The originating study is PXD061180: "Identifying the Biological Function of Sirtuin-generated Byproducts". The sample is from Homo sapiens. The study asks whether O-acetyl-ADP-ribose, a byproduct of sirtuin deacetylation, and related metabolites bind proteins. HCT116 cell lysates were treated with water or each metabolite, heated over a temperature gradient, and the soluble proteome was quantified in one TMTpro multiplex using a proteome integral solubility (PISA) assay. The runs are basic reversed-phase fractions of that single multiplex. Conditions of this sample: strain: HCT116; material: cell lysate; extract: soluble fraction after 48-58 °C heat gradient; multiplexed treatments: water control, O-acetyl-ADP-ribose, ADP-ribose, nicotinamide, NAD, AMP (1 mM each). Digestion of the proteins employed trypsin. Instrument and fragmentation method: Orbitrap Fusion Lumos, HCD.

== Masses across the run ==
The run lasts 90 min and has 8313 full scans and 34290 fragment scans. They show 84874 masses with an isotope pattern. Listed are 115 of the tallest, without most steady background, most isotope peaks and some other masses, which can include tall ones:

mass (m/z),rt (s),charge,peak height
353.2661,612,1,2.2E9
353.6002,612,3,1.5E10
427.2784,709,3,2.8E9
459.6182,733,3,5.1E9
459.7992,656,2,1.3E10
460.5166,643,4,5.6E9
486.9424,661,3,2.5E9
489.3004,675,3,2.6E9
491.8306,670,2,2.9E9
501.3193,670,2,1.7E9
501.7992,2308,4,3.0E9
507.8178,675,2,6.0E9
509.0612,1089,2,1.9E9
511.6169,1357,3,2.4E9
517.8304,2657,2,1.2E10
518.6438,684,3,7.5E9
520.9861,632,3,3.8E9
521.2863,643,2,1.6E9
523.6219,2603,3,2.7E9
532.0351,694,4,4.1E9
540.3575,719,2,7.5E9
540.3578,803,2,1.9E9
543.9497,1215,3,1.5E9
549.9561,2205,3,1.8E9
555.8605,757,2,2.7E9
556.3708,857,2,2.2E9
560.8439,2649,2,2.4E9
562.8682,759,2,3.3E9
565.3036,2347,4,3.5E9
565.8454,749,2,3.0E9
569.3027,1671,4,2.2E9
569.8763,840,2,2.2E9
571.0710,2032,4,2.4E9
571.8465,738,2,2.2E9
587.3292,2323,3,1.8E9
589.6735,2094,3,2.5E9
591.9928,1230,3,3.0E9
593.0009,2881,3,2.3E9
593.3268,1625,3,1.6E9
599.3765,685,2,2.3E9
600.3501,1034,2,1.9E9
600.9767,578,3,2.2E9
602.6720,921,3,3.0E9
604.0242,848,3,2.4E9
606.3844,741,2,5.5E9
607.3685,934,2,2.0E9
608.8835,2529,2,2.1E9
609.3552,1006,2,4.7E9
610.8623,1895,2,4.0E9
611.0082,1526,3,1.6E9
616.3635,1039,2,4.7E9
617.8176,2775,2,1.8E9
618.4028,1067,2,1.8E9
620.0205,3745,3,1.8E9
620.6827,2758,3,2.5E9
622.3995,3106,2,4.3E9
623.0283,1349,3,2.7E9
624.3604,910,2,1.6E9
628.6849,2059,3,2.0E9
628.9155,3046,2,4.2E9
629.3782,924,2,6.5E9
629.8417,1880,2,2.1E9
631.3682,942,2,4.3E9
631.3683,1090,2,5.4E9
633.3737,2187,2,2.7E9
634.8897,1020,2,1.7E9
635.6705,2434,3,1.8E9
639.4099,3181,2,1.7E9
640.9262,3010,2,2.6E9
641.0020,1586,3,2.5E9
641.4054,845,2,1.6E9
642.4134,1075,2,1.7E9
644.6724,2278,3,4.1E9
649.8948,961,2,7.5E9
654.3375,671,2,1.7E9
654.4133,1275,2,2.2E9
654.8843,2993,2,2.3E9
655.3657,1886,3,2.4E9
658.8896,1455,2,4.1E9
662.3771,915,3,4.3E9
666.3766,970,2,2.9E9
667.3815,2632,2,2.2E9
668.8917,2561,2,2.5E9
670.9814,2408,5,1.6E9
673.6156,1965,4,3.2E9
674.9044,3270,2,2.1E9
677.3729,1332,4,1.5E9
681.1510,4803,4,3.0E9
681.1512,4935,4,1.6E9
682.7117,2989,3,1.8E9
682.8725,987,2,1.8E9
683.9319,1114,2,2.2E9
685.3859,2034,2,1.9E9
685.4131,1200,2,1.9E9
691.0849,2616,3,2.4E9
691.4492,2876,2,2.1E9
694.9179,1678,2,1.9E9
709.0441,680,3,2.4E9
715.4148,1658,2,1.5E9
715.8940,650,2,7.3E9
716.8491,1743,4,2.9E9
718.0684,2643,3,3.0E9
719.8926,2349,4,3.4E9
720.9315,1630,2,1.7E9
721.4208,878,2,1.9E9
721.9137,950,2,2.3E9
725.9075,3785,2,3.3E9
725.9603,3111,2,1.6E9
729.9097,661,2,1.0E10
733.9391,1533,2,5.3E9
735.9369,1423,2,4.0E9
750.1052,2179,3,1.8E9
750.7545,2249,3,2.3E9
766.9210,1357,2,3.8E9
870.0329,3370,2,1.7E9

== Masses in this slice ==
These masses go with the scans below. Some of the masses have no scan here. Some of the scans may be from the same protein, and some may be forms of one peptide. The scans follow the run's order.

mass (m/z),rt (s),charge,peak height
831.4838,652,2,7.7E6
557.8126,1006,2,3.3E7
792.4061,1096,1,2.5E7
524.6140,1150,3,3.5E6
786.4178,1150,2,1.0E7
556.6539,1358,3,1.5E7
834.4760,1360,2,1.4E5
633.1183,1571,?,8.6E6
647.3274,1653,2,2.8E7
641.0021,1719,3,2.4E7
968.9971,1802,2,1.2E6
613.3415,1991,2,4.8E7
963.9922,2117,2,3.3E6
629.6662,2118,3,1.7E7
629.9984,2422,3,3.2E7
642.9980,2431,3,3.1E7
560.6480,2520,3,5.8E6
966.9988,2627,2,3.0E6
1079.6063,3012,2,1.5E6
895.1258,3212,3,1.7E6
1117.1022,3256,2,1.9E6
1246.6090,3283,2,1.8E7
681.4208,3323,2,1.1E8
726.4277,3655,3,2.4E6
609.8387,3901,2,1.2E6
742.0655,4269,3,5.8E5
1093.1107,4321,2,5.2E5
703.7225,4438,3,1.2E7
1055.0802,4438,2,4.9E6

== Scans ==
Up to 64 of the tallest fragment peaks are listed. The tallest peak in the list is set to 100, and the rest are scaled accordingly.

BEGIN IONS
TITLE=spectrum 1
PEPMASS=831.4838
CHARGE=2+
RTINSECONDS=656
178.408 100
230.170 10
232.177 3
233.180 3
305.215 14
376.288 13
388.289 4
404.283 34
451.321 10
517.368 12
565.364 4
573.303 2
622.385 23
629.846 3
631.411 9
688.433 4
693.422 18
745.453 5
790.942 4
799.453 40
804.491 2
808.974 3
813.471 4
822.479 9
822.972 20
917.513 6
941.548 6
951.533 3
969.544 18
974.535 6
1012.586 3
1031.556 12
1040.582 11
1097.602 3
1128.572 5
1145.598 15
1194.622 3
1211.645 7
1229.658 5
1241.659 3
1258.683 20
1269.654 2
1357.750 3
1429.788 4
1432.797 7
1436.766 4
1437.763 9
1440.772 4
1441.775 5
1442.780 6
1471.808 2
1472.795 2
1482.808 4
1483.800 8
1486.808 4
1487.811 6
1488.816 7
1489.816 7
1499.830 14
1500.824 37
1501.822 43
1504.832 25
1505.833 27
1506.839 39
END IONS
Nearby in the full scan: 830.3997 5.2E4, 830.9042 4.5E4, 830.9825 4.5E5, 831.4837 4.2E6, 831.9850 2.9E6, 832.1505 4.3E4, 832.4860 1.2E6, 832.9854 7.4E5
Proposed sequence: (tmtpro)-VINGGSHAGNK(tmtpro) (prob. 0.99)
Source protein: Alpha-enolase (ENO1, P06733) (or a close relative)
Fragment assignments: 404.28 is b1, 622.39 is y3, 1258.68 is y10, 822.97 is precursor-NH3^2+, 969.54 is b7, 693.42 is y4, 1145.60 is y9, 305.22 is whole tag, 376.29 is a1, 517.37 is b2, 1031.56 is y8, 1040.58 is b8, 451.32 is y1, 822.48 is precursor-H2O^2+, 631.41 is b3, 1211.65 is b10, 941.55 is a7, 974.54 is y7, 917.51 is y6, 1128.57 is y9-NH3, 745.45 is b5, 565.36 is y2, 688.43 is b4, 1097.60 is b9, 629.85 is y10^2+, 1012.59 is a8, 1194.62 is b10-NH3, 1241.66 is y10-NH3, 951.53 is b7-H2O, 573.30 is y9^2+

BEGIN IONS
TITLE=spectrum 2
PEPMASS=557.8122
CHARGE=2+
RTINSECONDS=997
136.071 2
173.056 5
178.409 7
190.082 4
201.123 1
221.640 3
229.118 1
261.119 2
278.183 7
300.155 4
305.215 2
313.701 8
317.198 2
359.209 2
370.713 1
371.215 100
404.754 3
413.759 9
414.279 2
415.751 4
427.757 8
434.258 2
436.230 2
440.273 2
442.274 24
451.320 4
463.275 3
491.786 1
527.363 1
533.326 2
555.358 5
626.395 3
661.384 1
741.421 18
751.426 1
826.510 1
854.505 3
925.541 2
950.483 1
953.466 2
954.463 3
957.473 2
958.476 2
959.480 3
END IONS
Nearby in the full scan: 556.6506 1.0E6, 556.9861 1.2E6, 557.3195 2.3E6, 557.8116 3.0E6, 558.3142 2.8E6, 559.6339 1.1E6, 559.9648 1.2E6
Proposed sequence: (tmtpro)-HIADLAGN (prob. 0.99)
Source protein: Alpha-enolase (ENO1, P06733) (or a close relative)
Fragment assignments: 371.22 is b4^2+, 442.27 is b1, 741.42 is b4, 427.76 is b5^2+, 555.36 is b2, 173.06 is y2-NH3, 190.08 is y2, 300.16 is internal-IAD, 854.51 is b5, 463.28 is b6^2+, 626.40 is b3, 414.28 is a1, 925.54 is b6, 261.12 is y3, 305.22 is whole tag, 201.12 is internal-DL-CO, 527.36 is a2, 229.12 is internal-DL, 826.51 is a5, 491.79 is b7^2+

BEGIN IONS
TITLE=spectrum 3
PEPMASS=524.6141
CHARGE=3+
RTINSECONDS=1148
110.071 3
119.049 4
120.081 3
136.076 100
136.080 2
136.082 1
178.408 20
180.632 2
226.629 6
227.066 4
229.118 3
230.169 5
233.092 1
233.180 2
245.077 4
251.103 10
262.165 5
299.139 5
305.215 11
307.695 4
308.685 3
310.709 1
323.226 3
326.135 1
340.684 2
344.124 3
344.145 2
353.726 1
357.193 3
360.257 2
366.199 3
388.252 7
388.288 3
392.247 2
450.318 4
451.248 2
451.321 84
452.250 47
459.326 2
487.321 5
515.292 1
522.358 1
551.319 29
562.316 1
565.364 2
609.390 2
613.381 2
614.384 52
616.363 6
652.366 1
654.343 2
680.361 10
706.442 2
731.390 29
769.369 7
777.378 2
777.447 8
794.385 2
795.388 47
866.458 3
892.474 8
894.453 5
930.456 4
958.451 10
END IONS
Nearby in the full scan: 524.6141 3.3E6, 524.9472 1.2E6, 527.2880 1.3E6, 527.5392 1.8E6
Proposed sequence: (tmtpro)-M(ox)VEDYYK(tmtpro) (prob. 0.99)
Source protein: Plexin-B2 (PLXNB2, O15031)
Fragment assignments: 136.08 is immonium Y, 451.32 is y1, 614.38 is y2, 452.25 is b1, 795.39 is b4, 731.39 is b4-CH4SO, 551.32 is b2, 305.22 is whole tag, 958.45 is b5, 680.36 is b3, 777.45 is y3, 892.47 is y4, 616.36 is b3-CH4SO, 487.32 is b2-CH4SO, 894.45 is b5-CH4SO, 227.07 is internal-ED-H2O, 307.70 is y2^2+, 930.46 is a5, 245.08 is internal-ED, 229.12 is internal-VE, 777.38 is b4-H2O, 344.15 is internal-VED, 652.37 is a3, 326.14 is internal-VED-H2O

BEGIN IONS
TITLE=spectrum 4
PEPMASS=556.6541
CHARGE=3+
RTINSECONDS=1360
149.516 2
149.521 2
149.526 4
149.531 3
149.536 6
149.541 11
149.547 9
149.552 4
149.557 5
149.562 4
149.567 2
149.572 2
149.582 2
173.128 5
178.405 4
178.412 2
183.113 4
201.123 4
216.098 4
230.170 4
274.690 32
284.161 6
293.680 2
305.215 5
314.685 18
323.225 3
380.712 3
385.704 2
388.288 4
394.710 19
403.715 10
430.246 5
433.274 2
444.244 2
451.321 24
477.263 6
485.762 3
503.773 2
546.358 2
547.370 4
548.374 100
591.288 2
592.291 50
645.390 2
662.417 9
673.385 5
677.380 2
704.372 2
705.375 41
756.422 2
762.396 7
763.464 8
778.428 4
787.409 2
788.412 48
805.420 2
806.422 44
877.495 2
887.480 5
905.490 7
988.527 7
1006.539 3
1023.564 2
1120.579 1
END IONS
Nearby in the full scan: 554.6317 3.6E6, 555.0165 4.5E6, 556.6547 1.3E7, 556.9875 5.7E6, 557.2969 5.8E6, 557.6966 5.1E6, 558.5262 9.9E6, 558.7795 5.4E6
Proposed sequence: (tmtpro)-GDDLTVTNPK(tmtpro) (prob. 0.99)
Source protein: Alpha-enolase (ENO1, P06733) (or a close relative)
Fragment assignments: 548.37 is y2, 592.29 is b3, 788.41 is b5-H2O, 806.42 is b5, 705.38 is b4, 274.69 is y2^2+, 451.32 is y1, 662.42 is y3, 763.46 is y4, 988.53 is b7-H2O, 905.49 is b6, 477.26 is b2, 887.48 is b6-H2O, 173.13 is internal-TV-CO, 305.22 is whole tag, 216.10 is internal-TN, 183.11 is internal-TV-H2O, 201.12 is internal-TV, 778.43 is a5, 1006.54 is b7, 877.50 is a6, 677.38 is a4, 645.39 is y3-NH3, 1120.58 is b8

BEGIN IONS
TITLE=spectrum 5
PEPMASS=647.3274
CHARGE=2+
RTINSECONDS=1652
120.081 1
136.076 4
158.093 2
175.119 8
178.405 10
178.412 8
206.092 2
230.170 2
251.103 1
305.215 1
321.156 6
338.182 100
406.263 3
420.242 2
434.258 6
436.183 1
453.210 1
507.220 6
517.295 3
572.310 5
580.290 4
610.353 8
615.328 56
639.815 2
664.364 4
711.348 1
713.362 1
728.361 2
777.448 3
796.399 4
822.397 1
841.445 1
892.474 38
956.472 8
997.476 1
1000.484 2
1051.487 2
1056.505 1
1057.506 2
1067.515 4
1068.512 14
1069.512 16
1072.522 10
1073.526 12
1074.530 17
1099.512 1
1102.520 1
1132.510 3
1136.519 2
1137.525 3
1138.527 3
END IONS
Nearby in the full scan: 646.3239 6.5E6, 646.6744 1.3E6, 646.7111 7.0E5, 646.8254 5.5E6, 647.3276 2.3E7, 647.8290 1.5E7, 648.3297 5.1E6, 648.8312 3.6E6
Proposed sequence: (tmtpro)-EM(ox)FLDYR (prob. 0.99)
Source protein: ADP-ribosylation factor-like protein 2-binding protein (ARL2BP, Q9Y2Y0)
Fragment assignments: 338.18 is y2, 615.33 is precursor-CH4SO^2+, 892.47 is b5-CH4SO, 175.12 is y1, 956.47 is b5, 434.26 is b1, 321.16 is y2-NH3, 796.40 is y6-CH4SO, 136.08 is immonium Y, 664.36 is b3-CH4SO, 406.26 is a1, 777.45 is b4-CH4SO, 517.30 is b2-CH4SO, 728.36 is b3, 158.09 is y1-NH3, 436.18 is y3-NH3, 120.08 is immonium F, 713.36 is y5, 841.45 is b4, 453.21 is y3, 305.22 is whole tag

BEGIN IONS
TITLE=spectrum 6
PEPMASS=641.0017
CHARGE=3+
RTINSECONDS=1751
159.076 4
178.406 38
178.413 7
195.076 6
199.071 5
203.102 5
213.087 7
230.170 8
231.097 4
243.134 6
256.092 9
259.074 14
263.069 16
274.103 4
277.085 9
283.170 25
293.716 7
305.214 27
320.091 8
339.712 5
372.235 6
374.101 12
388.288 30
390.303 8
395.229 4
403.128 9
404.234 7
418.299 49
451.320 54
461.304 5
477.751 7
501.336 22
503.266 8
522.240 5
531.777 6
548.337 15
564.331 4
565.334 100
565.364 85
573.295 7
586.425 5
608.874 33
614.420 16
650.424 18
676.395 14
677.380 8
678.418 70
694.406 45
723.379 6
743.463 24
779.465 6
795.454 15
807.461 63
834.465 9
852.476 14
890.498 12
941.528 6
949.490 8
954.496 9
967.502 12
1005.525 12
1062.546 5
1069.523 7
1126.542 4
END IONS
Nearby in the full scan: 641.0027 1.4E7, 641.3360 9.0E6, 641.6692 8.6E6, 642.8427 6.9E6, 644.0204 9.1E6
Proposed sequence: (tmtpro)-LM(ox)IEM(ox)DGTENK(tmtpro) (prob. 0.99)
Source protein: Alpha-enolase (ENO1, P06733)
Fragment assignments: 565.33 is b2, 565.36 is y2, 678.42 is b3, 807.46 is b4, 451.32 is y1, 418.30 is b1, 694.41 is y3, 305.21 is whole tag, 743.46 is b4-CH4SO, 501.34 is b2-CH4SO, 650.42 is a3, 614.42 is b3-CH4SO, 263.07 is internal-M(ox)D, 795.45 is y4, 548.34 is y2-NH3, 852.48 is y5, 676.40 is y3-H2O, 259.07 is internal-EM(ox)-H2O, 967.50 is y6, 1005.53 is b6-CH4SO, 890.50 is b5-CH4SO, 256.09 is internal-DGT-H2O, 954.50 is b5, 277.09 is internal-EM(ox), 834.47 is y5-H2O, 677.38 is y3-NH3, 949.49 is y6-H2O, 390.30 is a1, 320.09 is internal-M(ox)DG, 213.09 is internal-TE-H2O, 1069.52 is b6, 779.47 is a4, 243.13 is internal-IE, 203.10 is internal-TE-CO, 1062.55 is b7-CH4SO, 1126.54 is b7, 231.10 is internal-TE, 159.08 is internal-GT, 274.10 is internal-DGT

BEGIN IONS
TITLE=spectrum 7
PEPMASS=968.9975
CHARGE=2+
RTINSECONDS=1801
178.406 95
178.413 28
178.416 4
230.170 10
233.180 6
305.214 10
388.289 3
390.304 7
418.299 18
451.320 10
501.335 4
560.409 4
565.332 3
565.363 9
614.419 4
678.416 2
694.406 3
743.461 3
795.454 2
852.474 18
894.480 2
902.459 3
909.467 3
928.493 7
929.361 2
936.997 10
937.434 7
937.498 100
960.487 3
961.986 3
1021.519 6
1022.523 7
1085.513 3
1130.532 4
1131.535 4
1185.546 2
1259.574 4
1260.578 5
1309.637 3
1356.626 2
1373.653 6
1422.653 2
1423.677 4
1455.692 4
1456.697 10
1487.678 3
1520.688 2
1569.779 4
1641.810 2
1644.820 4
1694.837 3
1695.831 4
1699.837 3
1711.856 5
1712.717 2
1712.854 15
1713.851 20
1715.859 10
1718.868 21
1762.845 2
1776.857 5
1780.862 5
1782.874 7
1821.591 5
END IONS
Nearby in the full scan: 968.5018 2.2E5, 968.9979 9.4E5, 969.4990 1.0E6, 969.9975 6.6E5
Proposed sequence: (tmtpro)-LM(ox)IEM(diox)DGTENK(tmtpro) (prob. 0.40) / another sequence or form (prob. 0.60)
Source protein: Alpha-enolase (ENO1, P06733), if the peptide is right
Fragment assignments: 852.47 is y5, 418.30 is b1, 451.32 is y1, 305.21 is whole tag, 937.00 is precursor-CH4SO^2+, 565.36 is y2, 390.30 is a1, 1022.52 is b6-CH4SO isotope, 1021.52 is b6-CH4SO, 1260.58 is y8 isotope, 1131.54 is y7 isotope, 501.34 is b2-CH4SO, 614.42 is b3-CH4SO, 1259.57 is y8, 1130.53 is y7, 1455.69 is y10-CH4SO, 960.49 is precursor-NH3^2+, 1085.51 is b6, 565.33 is b2, 743.46 is b4-CH4SO, 694.41 is y3, 795.45 is y4, 678.42 is b3

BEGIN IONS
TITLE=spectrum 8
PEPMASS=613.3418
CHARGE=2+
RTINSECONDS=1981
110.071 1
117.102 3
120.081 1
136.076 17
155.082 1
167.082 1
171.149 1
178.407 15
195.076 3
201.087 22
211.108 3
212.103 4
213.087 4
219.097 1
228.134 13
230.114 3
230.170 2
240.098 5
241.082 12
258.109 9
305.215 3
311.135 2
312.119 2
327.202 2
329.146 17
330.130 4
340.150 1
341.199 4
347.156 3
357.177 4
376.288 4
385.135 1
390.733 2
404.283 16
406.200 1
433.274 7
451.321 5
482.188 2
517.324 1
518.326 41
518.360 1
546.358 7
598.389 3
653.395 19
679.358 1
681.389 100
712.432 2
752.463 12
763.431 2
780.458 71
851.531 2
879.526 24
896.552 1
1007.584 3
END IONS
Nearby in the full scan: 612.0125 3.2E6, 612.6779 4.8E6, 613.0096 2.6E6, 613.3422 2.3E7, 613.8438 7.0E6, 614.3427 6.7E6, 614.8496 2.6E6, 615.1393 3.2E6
Proposed sequence: (tmtpro)-VNYVVQEA (prob. 0.99)
Source protein: AP-1 complex subunit beta-1 (AP1B1, Q10567) (or a close relative)
Fragment assignments: 681.39 is b3, 780.46 is b4, 518.33 is b2, 879.53 is b5, 201.09 is y2-H2O, 653.40 is a3, 329.15 is y3-H2O, 136.08 is immonium Y, 404.28 is b1, 228.13 is internal-VQ, 752.46 is a4, 258.11 is internal-QE, 240.10 is internal-QE-H2O, 376.29 is a1, 357.18 is internal-VQE, 330.13 is y3-NH3, 305.22 is whole tag, 230.11 is internal-QE-CO, 347.16 is y3, 1007.58 is b6, 851.53 is a5, 763.43 is b4-NH3, 327.20 is internal-VVQ, 219.10 is y2

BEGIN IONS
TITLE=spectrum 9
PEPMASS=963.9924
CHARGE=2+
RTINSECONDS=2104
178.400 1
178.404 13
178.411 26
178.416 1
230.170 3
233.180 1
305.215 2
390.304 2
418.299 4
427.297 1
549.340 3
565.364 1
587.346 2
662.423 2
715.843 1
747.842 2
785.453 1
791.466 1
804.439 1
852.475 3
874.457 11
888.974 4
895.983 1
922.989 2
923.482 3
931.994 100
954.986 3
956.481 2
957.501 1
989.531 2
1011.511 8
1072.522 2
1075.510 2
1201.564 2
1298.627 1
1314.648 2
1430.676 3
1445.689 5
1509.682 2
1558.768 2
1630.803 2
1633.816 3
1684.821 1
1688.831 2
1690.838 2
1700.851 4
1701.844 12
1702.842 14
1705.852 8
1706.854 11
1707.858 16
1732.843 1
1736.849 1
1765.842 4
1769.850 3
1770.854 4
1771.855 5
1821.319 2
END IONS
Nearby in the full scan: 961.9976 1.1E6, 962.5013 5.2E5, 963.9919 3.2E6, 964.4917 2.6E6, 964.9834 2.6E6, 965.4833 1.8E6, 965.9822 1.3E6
Proposed sequence: (tmtpro)-LMIEM(ox)DGTENK(tmtpro) and a sodium ion in place of a proton (+21.982 Da), position not fixed by the fragments (prob. 0.40) / another sequence or form (prob. 0.60)
Source protein: Alpha-enolase (ENO1, P06733), if the peptide is right
Fragment assignments: 931.99 is precursor-CH4SO^2+, 874.46 is y5, 1445.69 is y10-CH4SO, 418.30 is b1, 549.34 is b2, 954.99 is precursor-H2O^2+, 989.53 is b6-CH4SO, 1072.52 is y7-CH4SO, 305.22 is whole tag, 1314.65 is y9-CH4SO, 1201.56 is y8-CH4SO, 1509.68 is y10, 390.30 is a1, 662.42 is b3, 1298.63 is b9-CH4SO, 565.36 is y2, 791.47 is b4

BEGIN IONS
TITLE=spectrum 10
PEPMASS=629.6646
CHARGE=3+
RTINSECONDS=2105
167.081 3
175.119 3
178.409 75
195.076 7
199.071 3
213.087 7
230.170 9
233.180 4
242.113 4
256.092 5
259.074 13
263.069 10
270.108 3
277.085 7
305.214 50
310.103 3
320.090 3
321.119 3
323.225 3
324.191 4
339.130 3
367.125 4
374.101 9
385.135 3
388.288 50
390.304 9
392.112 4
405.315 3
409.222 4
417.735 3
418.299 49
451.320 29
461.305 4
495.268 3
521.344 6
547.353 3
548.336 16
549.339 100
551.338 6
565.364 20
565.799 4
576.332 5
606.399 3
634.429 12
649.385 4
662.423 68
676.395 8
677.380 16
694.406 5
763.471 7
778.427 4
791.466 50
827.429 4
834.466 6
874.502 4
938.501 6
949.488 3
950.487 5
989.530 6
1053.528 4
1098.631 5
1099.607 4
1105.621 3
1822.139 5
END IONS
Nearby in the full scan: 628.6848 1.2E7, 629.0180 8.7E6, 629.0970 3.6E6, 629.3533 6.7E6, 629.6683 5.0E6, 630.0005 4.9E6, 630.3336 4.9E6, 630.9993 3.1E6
Compared with scan 6, this peptide measures about 34.01 Da lighter. Recurring here: that scan's b1, y1, y2 and y3.
Proposed sequence: (tmtpro)-LMIEM(ox)DGT(-h2o)ENK(tmtpro) (prob. 0.85) / another sequence or form (prob. 0.15)
Source protein: Alpha-enolase (ENO1, P06733)
Fragment assignments: 549.34 is b2, 662.42 is b3, 305.21 is whole tag, 791.47 is b4, 418.30 is b1, 451.32 is y1, 565.36 is y2, 548.34 is y2-NH3, 677.38 is y3-NH3, 259.07 is internal-EM(ox)-H2O, 634.43 is a3, 263.07 is internal-M(ox)D, 374.10 is internal-EM(ox)D-H2O, 390.30 is a1, 676.40 is y3-H2O, 277.09 is internal-EM(ox), 195.08 is internal-T(-h2o)E-H2O, 213.09 is internal-T(-h2o)E, 763.47 is a4, 938.50 is b5, 521.34 is a2, 834.47 is y5, 989.53 is b6-CH4SO, 256.09 is internal-DGT(-h2o), 694.41 is y3, 874.50 is b5-CH4SO, 409.22 is y5-NH3^2+, 392.11 is internal-EM(ox)D, 1053.53 is b6, 320.09 is internal-M(ox)DG, 270.11 is internal-GT(-h2o)E, 949.49 is y6, 385.14 is internal-DGT(-h2o)E, 547.35 is y2-H2O, 417.74 is y5^2+

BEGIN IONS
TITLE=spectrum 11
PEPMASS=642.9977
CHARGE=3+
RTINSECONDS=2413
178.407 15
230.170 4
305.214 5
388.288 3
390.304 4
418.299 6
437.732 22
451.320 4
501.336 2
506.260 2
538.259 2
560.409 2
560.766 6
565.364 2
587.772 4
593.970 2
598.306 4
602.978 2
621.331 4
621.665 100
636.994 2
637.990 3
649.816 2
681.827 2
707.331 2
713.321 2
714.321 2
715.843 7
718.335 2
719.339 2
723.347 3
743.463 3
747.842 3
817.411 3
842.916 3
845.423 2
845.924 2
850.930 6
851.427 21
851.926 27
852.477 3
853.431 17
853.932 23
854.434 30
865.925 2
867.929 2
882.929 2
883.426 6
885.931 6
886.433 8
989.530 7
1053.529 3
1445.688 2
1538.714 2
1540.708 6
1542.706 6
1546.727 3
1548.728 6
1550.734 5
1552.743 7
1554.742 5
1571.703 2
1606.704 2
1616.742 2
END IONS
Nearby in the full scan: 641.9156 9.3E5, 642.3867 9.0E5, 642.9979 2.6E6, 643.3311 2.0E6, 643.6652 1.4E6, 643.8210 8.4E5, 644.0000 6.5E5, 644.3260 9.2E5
Proposed sequence: (tmtpro)-LM(ox)IEMDGTENK(tmtpro) + a sodium ion in place of a proton (+21.982 Da) (site open) (prob. 0.35) / (tmtpro)-LMIEM(ox)DGTENK(tmtpro), carrying a sodium ion in place of a proton (+21.982 Da) at an undetermined site (prob. 0.05) / another sequence or form (prob. 0.60)
Source protein: Alpha-enolase (ENO1, P06733), if the peptide is right
Fragment assignments, assuming the first: 621.67 is precursor-CH4SO^3+, 437.73 is y5^2+, 989.53 is b6-CH4SO, 560.77 is y7^2+, 418.30 is b1, 305.21 is whole tag, 451.32 is y1, 390.30 is a1, 743.46 is b4-CH4SO, 1053.53 is b6, 565.36 is y2, 1445.69 is y10-CH4SO, 501.34 is b2-CH4SO, 636.99 is precursor-H2O^3+, 681.83 is y9^2+

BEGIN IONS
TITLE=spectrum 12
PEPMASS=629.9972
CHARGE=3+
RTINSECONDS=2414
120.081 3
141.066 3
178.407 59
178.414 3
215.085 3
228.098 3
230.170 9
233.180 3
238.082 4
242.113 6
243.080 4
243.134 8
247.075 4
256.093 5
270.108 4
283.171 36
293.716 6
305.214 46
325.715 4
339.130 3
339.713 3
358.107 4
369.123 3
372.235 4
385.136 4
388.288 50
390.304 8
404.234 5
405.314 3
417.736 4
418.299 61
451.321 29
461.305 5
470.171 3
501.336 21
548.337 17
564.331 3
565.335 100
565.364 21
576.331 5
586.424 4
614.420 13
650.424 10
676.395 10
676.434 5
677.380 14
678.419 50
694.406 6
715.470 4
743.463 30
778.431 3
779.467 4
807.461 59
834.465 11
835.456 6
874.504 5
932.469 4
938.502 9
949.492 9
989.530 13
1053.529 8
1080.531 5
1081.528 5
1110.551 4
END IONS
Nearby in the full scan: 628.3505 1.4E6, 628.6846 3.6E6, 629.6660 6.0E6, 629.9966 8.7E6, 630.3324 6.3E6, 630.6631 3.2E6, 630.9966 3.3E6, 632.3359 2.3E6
Proposed sequence: unknown

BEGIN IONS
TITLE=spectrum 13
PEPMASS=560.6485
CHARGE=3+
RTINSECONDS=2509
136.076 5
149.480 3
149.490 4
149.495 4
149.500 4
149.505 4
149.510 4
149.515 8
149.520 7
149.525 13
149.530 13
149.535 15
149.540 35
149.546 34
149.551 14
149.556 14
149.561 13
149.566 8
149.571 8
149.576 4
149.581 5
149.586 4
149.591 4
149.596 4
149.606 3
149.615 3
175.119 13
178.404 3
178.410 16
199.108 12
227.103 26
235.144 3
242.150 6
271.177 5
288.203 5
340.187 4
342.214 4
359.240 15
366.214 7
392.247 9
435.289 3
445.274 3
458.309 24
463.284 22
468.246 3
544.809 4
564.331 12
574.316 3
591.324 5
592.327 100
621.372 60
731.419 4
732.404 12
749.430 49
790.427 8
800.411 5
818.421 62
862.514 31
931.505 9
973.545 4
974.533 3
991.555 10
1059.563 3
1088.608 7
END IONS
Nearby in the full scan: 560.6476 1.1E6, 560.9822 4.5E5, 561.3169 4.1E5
Proposed sequence: (tmtpro)-SAEPELQYVALR (prob. 0.99)
Source protein: AP-1 complex subunit beta-1 (AP1B1, Q10567)
Fragment assignments: 592.33 is b3, 818.42 is b5, 621.37 is y5, 749.43 is y6, 862.51 is y7, 227.10 is internal-EP, 458.31 is y4, 463.28 is b2, 359.24 is y3, 175.12 is y1, 732.40 is y6-NH3, 199.11 is internal-EP-CO, 564.33 is a3, 991.56 is y8, 392.25 is b1, 931.51 is b6, 790.43 is a5, 1088.61 is y9, 242.15 is internal-LQ, 271.18 is y2-NH3, 288.20 is y2, 136.08 is immonium Y, 800.41 is b5-H2O, 973.55 is y8-H2O, 342.21 is y3-NH3, 544.81 is y9^2+, 340.19 is internal-PEL, 974.53 is y8-NH3, 574.32 is b3-H2O, 468.25 is internal-PELQ, 1059.56 is b7, 435.29 is a2, 445.27 is b2-H2O

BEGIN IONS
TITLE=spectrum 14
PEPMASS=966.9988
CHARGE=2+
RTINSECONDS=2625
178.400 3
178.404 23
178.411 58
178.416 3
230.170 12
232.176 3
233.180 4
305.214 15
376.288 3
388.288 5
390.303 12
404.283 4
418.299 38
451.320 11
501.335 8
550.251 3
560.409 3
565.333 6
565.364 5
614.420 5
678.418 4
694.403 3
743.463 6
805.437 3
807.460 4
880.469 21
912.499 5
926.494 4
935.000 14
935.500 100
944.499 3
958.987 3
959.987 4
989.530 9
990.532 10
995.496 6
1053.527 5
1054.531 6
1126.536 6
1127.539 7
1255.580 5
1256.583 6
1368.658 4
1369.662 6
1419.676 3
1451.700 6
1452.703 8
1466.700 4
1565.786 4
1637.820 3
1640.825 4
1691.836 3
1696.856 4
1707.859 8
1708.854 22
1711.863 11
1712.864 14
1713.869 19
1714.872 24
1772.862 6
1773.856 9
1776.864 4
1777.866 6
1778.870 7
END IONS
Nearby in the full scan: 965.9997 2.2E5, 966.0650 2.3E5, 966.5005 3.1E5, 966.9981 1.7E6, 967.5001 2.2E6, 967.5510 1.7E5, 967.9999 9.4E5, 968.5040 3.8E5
Against scan 6, the neutral mass is about 12.00 Da heavier. Shared peaks include scan 6's b1, b2, b3, b4, y1, y2 and y3.
Proposed sequence: (tmtpro)-LM(ox)IEMDGT(fo)ENK(tmtpro) (prob. 0.90)
Source protein: Alpha-enolase (ENO1, P06733)
Fragment assignments: 418.30 is b1, 880.47 is y5, 305.21 is whole tag, 935.00 is precursor-CH4SO^2+, 390.30 is a1, 451.32 is y1, 990.53 is b6-CH4SO isotope, 989.53 is b6-CH4SO, 1452.70 is y10-CH4SO isotope, 501.34 is b2-CH4SO, 1127.54 is y7 isotope, 1126.54 is y7, 1256.58 is y8 isotope, 565.33 is b2, 1054.53 is b6 isotope, 1451.70 is y10-CH4SO, 995.50 is y6, 743.46 is b4-CH4SO, 1053.53 is b6, 614.42 is b3-CH4SO, 565.36 is y2, 1255.58 is y8, 807.46 is b4, 678.42 is b3, 805.44 is y4-H2O, 694.40 is y3

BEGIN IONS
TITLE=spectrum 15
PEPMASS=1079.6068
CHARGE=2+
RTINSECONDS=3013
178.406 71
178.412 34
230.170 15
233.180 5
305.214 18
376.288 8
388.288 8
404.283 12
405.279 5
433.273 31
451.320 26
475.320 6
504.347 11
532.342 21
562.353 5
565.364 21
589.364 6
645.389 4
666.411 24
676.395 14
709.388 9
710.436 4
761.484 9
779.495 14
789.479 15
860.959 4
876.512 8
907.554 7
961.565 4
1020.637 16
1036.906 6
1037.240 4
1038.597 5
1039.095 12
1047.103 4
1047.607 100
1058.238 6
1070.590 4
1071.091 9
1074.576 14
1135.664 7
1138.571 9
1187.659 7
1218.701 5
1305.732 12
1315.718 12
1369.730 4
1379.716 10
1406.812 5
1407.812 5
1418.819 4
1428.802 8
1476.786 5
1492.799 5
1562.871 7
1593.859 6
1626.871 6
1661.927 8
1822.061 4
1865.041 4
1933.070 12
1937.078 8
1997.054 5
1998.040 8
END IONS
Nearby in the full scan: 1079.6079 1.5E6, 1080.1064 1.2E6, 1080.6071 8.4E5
Proposed sequence: (tmtpro)-QVGSISM(ox)DLQLTNK(tmtpro) (prob. 0.99)
Source protein: AP-1 complex subunit beta-1 (AP1B1, Q10567)
Fragment assignments: 1047.61 is precursor-CH4SO^2+, 433.27 is b1, 451.32 is y1, 666.41 is y3, 532.34 is b2, 565.36 is y2, 305.21 is whole tag, 1020.64 is y6, 789.48 is b5, 676.40 is b4, 779.50 is y4, 1074.58 is b8-CH4SO, 1305.73 is y9-CH4SO, 1315.72 is b10-CH4SO, 504.35 is a2, 1379.72 is b10, 1071.09 is precursor-NH3^2+, 1138.57 is b8, 761.48 is y4-H2O, 1428.80 is b11-CH4SO, 876.51 is b6, 1187.66 is b9-CH4SO, 1562.87 is y12-CH4SO, 1135.66 is y7, 907.55 is y5, 1593.86 is b12, 589.36 is b3, 1626.87 is y12, 405.28 is a1, 1492.80 is b11, 1218.70 is y8-CH4SO, 1418.82 is y10-CH4SO, 1369.73 is y9

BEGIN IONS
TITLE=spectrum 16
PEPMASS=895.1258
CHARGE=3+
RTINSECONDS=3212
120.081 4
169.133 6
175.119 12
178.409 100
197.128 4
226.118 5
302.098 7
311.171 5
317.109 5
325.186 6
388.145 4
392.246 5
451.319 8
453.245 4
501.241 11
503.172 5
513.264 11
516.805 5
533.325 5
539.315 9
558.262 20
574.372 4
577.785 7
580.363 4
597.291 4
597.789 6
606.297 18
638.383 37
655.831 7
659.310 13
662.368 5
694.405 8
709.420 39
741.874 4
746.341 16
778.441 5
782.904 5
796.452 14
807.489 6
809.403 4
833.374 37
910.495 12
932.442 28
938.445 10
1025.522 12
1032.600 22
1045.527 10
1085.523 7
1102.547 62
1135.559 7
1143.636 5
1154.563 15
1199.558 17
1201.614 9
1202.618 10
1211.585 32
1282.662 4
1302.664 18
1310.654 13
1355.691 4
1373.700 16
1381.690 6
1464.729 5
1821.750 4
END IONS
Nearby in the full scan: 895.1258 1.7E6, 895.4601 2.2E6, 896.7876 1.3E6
Proposed sequence: (tmtpro)-SFVASNDEGVATVGLVSSTGPGGDR (prob. 0.99)
Source protein: Plexin-B2 (PLXNB2, O15031)
Fragment assignments: 1102.55 is y12, 709.42 is b4, 638.38 is b3, 833.37 is y9, 1211.59 is b9, 932.44 is y10, 558.26 is y6, 1302.66 is y14, 1373.70 is y15, 746.34 is y8, 1154.56 is b8, 796.45 is b5, 1310.65 is b10, 659.31 is y7, 1025.52 is b7, 910.50 is b6, 175.12 is y1, 501.24 is y5, 1045.53 is y11, 1202.62 is y13 isotope, 539.32 is b2, 1201.61 is y13, 1085.52 is y12-NH3, 302.10 is internal-DEG, 1381.69 is b11, 1464.73 is b12-H2O, 778.44 is b5-H2O, 317.11 is internal-SND, 392.25 is b1, 1355.69 is y15-H2O, 1282.66 is a10, 388.15 is internal-ASND, 120.08 is immonium F

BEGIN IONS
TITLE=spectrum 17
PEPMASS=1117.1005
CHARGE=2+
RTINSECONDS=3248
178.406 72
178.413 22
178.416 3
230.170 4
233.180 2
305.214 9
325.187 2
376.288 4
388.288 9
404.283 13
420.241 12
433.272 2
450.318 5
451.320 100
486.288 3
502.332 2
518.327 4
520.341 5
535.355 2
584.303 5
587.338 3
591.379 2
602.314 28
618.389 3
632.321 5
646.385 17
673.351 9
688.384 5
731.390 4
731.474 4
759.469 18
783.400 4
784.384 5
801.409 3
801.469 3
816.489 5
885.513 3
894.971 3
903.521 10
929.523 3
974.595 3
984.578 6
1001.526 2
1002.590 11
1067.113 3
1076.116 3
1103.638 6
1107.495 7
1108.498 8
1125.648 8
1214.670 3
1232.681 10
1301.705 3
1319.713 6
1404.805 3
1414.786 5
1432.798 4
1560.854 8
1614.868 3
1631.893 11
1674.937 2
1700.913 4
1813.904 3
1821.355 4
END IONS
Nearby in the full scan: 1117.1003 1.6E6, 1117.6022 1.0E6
Proposed sequence: (tmtpro)-VNQIGSVTESIQAC(triox)K(tmtpro) (prob. 0.45) / (tmtpro)-VNQIGSVTESLQAC(triox)K(tmtpro) (prob. 0.45)
Source protein: Alpha-enolase (ENO1, P06733) (or a close relative)
Fragment assignments, assuming the first: 451.32 is y1, 602.31 is y2, 759.47 is b4, 646.39 is b3, 404.28 is b1, 1002.59 is b7, 1631.89 is b13, 903.52 is b6, 1232.68 is b9, 673.35 is y3, 305.21 is whole tag, 1560.85 is b12, 1319.71 is b10, 1103.64 is b8, 984.58 is b7-H2O, 816.49 is b5, 584.30 is y2-H2O, 1414.79 is b11-H2O, 784.38 is y4-NH3, 1432.80 is b11, 731.47 is a4, 376.29 is a1, 518.33 is b2, 783.40 is y4-H2O, 801.41 is y4, 618.39 is a3, 974.60 is a7, 1301.71 is b10-H2O, 1214.67 is b9-H2O, 1404.81 is a11, 885.51 is b6-H2O, 1614.87 is b13-NH3, 1001.53 is y6

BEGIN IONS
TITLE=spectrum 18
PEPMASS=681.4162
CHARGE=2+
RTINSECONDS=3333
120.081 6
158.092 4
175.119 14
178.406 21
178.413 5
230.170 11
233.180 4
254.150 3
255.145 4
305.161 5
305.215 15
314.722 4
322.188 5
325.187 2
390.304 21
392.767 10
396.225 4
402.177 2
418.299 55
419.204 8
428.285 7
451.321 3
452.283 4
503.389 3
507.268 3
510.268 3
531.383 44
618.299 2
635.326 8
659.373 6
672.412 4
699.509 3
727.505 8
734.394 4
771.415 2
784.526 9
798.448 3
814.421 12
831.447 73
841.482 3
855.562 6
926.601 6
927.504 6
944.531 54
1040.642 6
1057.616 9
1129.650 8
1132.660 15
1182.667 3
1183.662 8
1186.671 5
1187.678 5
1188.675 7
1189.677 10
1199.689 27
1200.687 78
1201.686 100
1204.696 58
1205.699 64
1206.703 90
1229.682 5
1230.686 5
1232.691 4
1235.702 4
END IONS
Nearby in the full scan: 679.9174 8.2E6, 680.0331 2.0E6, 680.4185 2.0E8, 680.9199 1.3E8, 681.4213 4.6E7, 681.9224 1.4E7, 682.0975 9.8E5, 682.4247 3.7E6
Proposed sequence: (tmtpro)-ILPVGAANFR (prob. 0.99)
Source protein: Alpha-enolase (ENO1, P06733)
Fragment assignments: 831.45 is y8, 418.30 is b1, 944.53 is y9, 531.38 is b2, 390.30 is a1, 305.22 is whole tag, 175.12 is y1, 814.42 is y8-NH3, 784.53 is b5, 635.33 is y6, 727.51 is b4, 419.20 is y3-NH3, 855.56 is b6, 927.50 is y9-NH3, 1040.64 is b8, 120.08 is immonium F, 926.60 is b7, 305.16 is y2-NH3, 322.19 is y2, 672.41 is precursor-H2O^2+, 158.09 is y1-NH3, 734.39 is y7, 396.23 is internal-PVGAA, 254.15 is internal-PVG, 507.27 is y4, 699.51 is a4, 510.27 is internal-PVGAAN, 503.39 is a2, 325.19 is internal-PVGA, 618.30 is y6-NH3

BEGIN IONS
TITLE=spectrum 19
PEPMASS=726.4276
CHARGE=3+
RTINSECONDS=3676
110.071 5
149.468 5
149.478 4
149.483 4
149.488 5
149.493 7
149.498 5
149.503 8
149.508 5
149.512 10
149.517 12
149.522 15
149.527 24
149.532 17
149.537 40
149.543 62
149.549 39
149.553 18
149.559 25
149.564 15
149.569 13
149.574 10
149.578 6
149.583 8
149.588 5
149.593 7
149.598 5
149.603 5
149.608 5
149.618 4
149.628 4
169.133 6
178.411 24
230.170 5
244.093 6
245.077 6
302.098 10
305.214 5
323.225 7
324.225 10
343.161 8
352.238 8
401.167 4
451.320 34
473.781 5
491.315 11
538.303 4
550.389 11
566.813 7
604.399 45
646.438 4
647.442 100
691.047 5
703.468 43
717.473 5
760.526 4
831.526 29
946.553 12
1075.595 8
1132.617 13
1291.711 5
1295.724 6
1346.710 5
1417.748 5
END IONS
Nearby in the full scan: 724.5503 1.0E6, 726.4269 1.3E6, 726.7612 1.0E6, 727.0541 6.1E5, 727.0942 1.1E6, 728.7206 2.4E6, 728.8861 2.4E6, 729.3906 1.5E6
Proposed sequence: (tmtpro)-SVIVQDEGVDAIPVK(tmtpro) (prob. 0.99)
Source protein: Plexin-B2 (PLXNB2, O15031)
Fragment assignments: 647.44 is y3, 604.40 is b3, 703.47 is b4, 451.32 is y1, 831.53 is b5, 1132.62 is b8, 946.55 is b6, 491.32 is b2, 550.39 is y2, 324.23 is y3^2+, 302.10 is internal-DEG, 1075.60 is b7, 343.16 is internal-VQD, 1417.75 is b11, 305.21 is whole tag, 1346.71 is b10, 760.53 is y4, 401.17 is internal-DEGV

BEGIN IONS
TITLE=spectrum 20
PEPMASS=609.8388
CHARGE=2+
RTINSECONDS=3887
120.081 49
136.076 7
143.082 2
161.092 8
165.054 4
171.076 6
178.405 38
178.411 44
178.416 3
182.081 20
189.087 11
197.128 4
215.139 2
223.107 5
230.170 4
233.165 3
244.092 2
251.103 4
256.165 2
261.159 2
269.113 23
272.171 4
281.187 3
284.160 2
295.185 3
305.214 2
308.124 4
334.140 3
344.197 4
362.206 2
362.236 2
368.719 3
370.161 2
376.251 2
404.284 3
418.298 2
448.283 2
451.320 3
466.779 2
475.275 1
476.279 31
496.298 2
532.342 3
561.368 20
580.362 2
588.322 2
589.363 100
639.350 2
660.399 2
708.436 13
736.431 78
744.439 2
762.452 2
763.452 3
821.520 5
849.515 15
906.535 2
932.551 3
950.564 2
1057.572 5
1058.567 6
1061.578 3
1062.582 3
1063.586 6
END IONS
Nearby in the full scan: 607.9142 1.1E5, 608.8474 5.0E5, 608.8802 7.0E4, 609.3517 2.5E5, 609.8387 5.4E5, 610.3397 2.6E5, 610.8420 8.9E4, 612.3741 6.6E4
Proposed sequence: (tmtpro)-GNIFLTSY (prob. 0.99)
Source protein: Plexin-B2 (PLXNB2, O15031)
Fragment assignments: 589.36 is b3, 736.43 is b4, 120.08 is immonium F, 476.28 is b2, 269.11 is y2, 182.08 is y1, 561.37 is a3, 849.52 is b5, 708.44 is a4, 189.09 is internal-TS, 161.09 is internal-TS-CO, 136.08 is immonium Y, 171.08 is internal-TS-H2O, 821.52 is a5, 197.13 is internal-LT-H2O, 251.10 is y2-H2O, 344.20 is internal-FLT-H2O, 233.17 is internal-IF-CO, 932.55 is b6-H2O, 362.24 is b1, 950.56 is b6, 305.21 is whole tag, 215.14 is internal-LT, 448.28 is a2, 261.16 is internal-IF, 362.21 is internal-FLT, 370.16 is y3

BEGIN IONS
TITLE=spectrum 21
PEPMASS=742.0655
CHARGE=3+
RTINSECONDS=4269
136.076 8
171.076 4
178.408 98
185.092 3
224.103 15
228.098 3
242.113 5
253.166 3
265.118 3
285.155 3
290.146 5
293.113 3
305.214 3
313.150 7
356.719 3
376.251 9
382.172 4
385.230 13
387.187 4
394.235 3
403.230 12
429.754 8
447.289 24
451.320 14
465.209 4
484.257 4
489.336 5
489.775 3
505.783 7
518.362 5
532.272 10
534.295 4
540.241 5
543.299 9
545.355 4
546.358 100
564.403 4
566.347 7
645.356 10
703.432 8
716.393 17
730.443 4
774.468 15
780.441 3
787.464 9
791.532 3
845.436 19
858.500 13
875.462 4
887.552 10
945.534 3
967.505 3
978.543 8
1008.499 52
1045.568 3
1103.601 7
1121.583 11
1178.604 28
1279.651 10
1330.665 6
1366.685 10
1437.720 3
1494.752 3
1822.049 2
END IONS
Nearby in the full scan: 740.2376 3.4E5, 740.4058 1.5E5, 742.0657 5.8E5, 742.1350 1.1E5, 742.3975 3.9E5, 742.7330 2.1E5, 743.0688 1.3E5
Proposed sequence: (tmtpro)-AAVPSGASTGIYEALELRD (prob. 0.99)
Source protein: Alpha-enolase (ENO1, P06733) (or a close relative)
Fragment assignments: 546.36 is b3, 1008.50 is y8, 1178.60 is y10, 447.29 is b2, 845.44 is y7, 716.39 is y6, 224.10 is internal-PSG-H2O, 858.50 is b7, 403.23 is y3, 1121.58 is y9, 1366.69 is y12, 532.27 is y4, 1279.65 is y11, 645.36 is y5, 376.25 is b1, 787.46 is b6, 136.08 is immonium Y, 313.15 is internal-PSGA, 1103.60 is b10, 290.15 is y2, 518.36 is a3, 242.11 is internal-PSG, 730.44 is b5, 293.11 is internal-YE, 1494.75 is y14, 945.53 is b8, 265.12 is internal-YE-CO, 305.21 is whole tag, 185.09 is internal-PS, 1437.72 is y13

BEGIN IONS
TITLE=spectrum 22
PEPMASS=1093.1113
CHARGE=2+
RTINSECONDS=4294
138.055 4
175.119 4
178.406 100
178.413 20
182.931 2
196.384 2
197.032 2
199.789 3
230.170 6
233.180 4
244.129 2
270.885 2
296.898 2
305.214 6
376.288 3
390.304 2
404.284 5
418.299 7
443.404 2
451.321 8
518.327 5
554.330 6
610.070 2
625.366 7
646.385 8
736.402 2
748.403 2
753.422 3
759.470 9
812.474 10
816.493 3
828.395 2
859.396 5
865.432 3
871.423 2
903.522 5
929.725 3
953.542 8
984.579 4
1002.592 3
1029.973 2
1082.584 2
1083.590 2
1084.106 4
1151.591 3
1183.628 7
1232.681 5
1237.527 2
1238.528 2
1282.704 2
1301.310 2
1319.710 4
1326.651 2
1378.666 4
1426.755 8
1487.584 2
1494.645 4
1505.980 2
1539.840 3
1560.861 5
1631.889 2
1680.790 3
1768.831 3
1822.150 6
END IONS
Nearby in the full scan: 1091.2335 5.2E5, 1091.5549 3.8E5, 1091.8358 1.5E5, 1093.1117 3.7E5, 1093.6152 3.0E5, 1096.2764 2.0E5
Proposed sequence: (tmtpro)-VNQIGSVTESIQACK(tmtpro) (prob. 0.50) / (tmtpro)-VNQIGSVTESLQACK(tmtpro) (prob. 0.50)
Source protein: Alpha-enolase (ENO1, P06733) (or a close relative)
Fragment assignments, assuming the first: 759.47 is b4, 1426.76 is y11, 953.54 is y6, 451.32 is y1, 646.39 is b3, 1183.63 is y8, 625.37 is y3, 305.21 is whole tag, 554.33 is y2, 404.28 is b1, 1560.86 is b12, 518.33 is b2, 1232.68 is b9, 903.52 is b6, 984.58 is b7-H2O, 1084.11 is precursor-H2O^2+, 1319.71 is b10, 376.29 is a1, 753.42 is y4, 1539.84 is y12, 816.49 is b5, 1002.59 is b7, 1282.70 is y9, 736.40 is y4-NH3, 1083.59 is y7 isotope, 1082.58 is y7, 1631.89 is b13, 244.13 is internal-GSV

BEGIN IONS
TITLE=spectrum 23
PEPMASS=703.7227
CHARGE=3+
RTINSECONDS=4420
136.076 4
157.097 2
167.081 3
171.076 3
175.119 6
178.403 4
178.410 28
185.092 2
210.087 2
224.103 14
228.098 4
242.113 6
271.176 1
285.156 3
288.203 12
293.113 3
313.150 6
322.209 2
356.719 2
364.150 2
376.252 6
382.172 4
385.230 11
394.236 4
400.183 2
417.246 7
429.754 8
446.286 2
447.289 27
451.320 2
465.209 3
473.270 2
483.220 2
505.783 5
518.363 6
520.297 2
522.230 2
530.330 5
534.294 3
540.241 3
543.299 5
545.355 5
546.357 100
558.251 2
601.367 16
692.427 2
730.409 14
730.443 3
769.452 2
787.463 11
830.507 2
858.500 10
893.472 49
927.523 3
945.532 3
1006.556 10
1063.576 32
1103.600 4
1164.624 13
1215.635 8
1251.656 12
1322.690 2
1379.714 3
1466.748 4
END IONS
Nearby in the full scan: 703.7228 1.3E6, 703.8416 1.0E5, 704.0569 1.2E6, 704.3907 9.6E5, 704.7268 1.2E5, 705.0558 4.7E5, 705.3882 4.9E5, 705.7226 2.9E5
Relative to scan 21, the neutral mass is about 115.03 Da lighter. The peaks in common include that scan's b1, b2, b3, b5, b6, b7, b8 and b10. Moved by the same mass: scan 21's y2 to 175.12 (y1 here), y3 to 288.20 (y2 here), y4 to 417.25 (y3 here), y5 to 530.33 (y4 here), y6 to 601.37 (y5 here).
Proposed sequence: (tmtpro)-AAVPSGASTGIYEALELR (prob. 0.99)
Source protein: Alpha-enolase (ENO1, P06733) (or a close relative)
Fragment assignments: 546.36 is b3, 893.47 is y7, 1063.58 is y9, 447.29 is b2, 601.37 is y5, 224.10 is internal-PSG-H2O, 730.41 is y6, 1164.62 is y10, 1251.66 is y11, 288.20 is y2, 787.46 is b6, 858.50 is b7, 1006.56 is y8, 417.25 is y3, 376.25 is b1, 242.11 is internal-PSG, 313.15 is internal-PSGA, 518.36 is a3, 175.12 is y1, 530.33 is y4, 136.08 is immonium Y, 1103.60 is b10, 1466.75 is y14, 730.44 is b5, 167.08 is internal-PS-H2O, 1379.71 is y13, 945.53 is b8, 927.52 is b8-H2O, 293.11 is internal-YE, 364.15 is internal-YEA, 157.10 is internal-PS-CO, 185.09 is internal-PS, 1322.69 is y12, 400.18 is internal-PSGAS, 769.45 is b6-H2O, 830.51 is a7, 271.18 is y2-NH3

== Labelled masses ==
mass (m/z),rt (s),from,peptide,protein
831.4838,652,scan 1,(tmtpro)-VINGGSHAGNK(tmtpro),ENO1 (or a close relative)
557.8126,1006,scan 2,(tmtpro)-HIADLAGN,ENO1 (or a close relative)
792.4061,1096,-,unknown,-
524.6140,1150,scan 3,(tmtpro)-M(ox)VEDYYK(tmtpro),PLXNB2
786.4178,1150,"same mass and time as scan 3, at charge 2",(tmtpro)-M(ox)VEDYYK(tmtpro),PLXNB2
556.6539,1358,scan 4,(tmtpro)-GDDLTVTNPK(tmtpro),ENO1 (or a close relative)
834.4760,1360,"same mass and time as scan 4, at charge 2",(tmtpro)-GDDLTVTNPK(tmtpro),ENO1 (or a close relative)
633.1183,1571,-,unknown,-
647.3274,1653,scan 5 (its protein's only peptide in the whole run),(tmtpro)-EM(ox)FLDYR,ARL2BP (rests on one peptide)
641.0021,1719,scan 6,(tmtpro)-LM(ox)IEM(ox)DGTENK(tmtpro),ENO1
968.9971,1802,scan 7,(tmtpro)-LM(ox)IEM(diox)DGTENK(tmtpro) (only a guess),"ENO1, if the peptide is right"
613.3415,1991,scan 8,(tmtpro)-VNYVVQEA,AP1B1 (or a close relative)
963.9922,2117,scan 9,(tmtpro)-LMIEM(ox)DGTENK(tmtpro) + a sodium ion in place of a proton (+21.982 Da) (site open) (only a guess),"ENO1, if the peptide is right"
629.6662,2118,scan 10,(tmtpro)-LMIEM(ox)DGT(-h2o)ENK(tmtpro),ENO1
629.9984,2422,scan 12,unknown,-
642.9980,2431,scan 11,(tmtpro)-LM(ox)IEMDGTENK(tmtpro) with a sodium ion in place of a proton (+21.982 Da); the site is not settled (only a guess),"ENO1, if the peptide is right"
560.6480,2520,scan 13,(tmtpro)-SAEPELQYVALR,AP1B1
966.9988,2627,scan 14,(tmtpro)-LM(ox)IEMDGT(fo)ENK(tmtpro),ENO1
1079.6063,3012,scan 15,(tmtpro)-QVGSISM(ox)DLQLTNK(tmtpro),AP1B1
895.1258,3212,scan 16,(tmtpro)-SFVASNDEGVATVGLVSSTGPGGDR,PLXNB2
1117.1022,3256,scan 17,(tmtpro)-VNQIGSVTESIQAC(triox)K(tmtpro) (I or L uncertain),ENO1 (or a close relative)
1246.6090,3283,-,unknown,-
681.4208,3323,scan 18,(tmtpro)-ILPVGAANFR,ENO1
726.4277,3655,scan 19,(tmtpro)-SVIVQDEGVDAIPVK(tmtpro),PLXNB2
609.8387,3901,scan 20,(tmtpro)-GNIFLTSY,PLXNB2
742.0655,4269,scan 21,(tmtpro)-AAVPSGASTGIYEALELRD,ENO1 (or a close relative)
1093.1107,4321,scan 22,(tmtpro)-VNQIGSVTESIQACK(tmtpro) (I or L uncertain),ENO1 (or a close relative)
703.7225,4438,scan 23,(tmtpro)-AAVPSGASTGIYEALELR,ENO1 (or a close relative)
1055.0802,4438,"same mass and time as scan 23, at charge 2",(tmtpro)-AAVPSGASTGIYEALELR,ENO1 (or a close relative)

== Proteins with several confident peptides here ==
- Scans 1, 2, 4, 6, 10, 14, 17, 18, 21, 22 and 23: 8 peptides of Alpha-enolase (ENO1, P06733). These scans cover residues 33-51, 93-103, 133-140, 152-162, 170-179, 317-326 and 344-358 of its 434 residues. 6 of the peptides could also come from a close relative. Scans 7, 9 and 11 may belong here too.
- Scans 3, 16, 19 and 20: 4 peptides of Plexin-B2 (PLXNB2, O15031). These scans cover residues 142-166, 601-608, 1466-1480 and 1751-1757 of its 1838 residues.
- Scans 8, 13 and 15: 3 peptides of AP-1 complex subunit beta-1 (AP1B1, Q10567). These scans cover residues 293-304, 403-410 and 741-754 of its 949 residues. 1 of the peptides could also come from a close relative.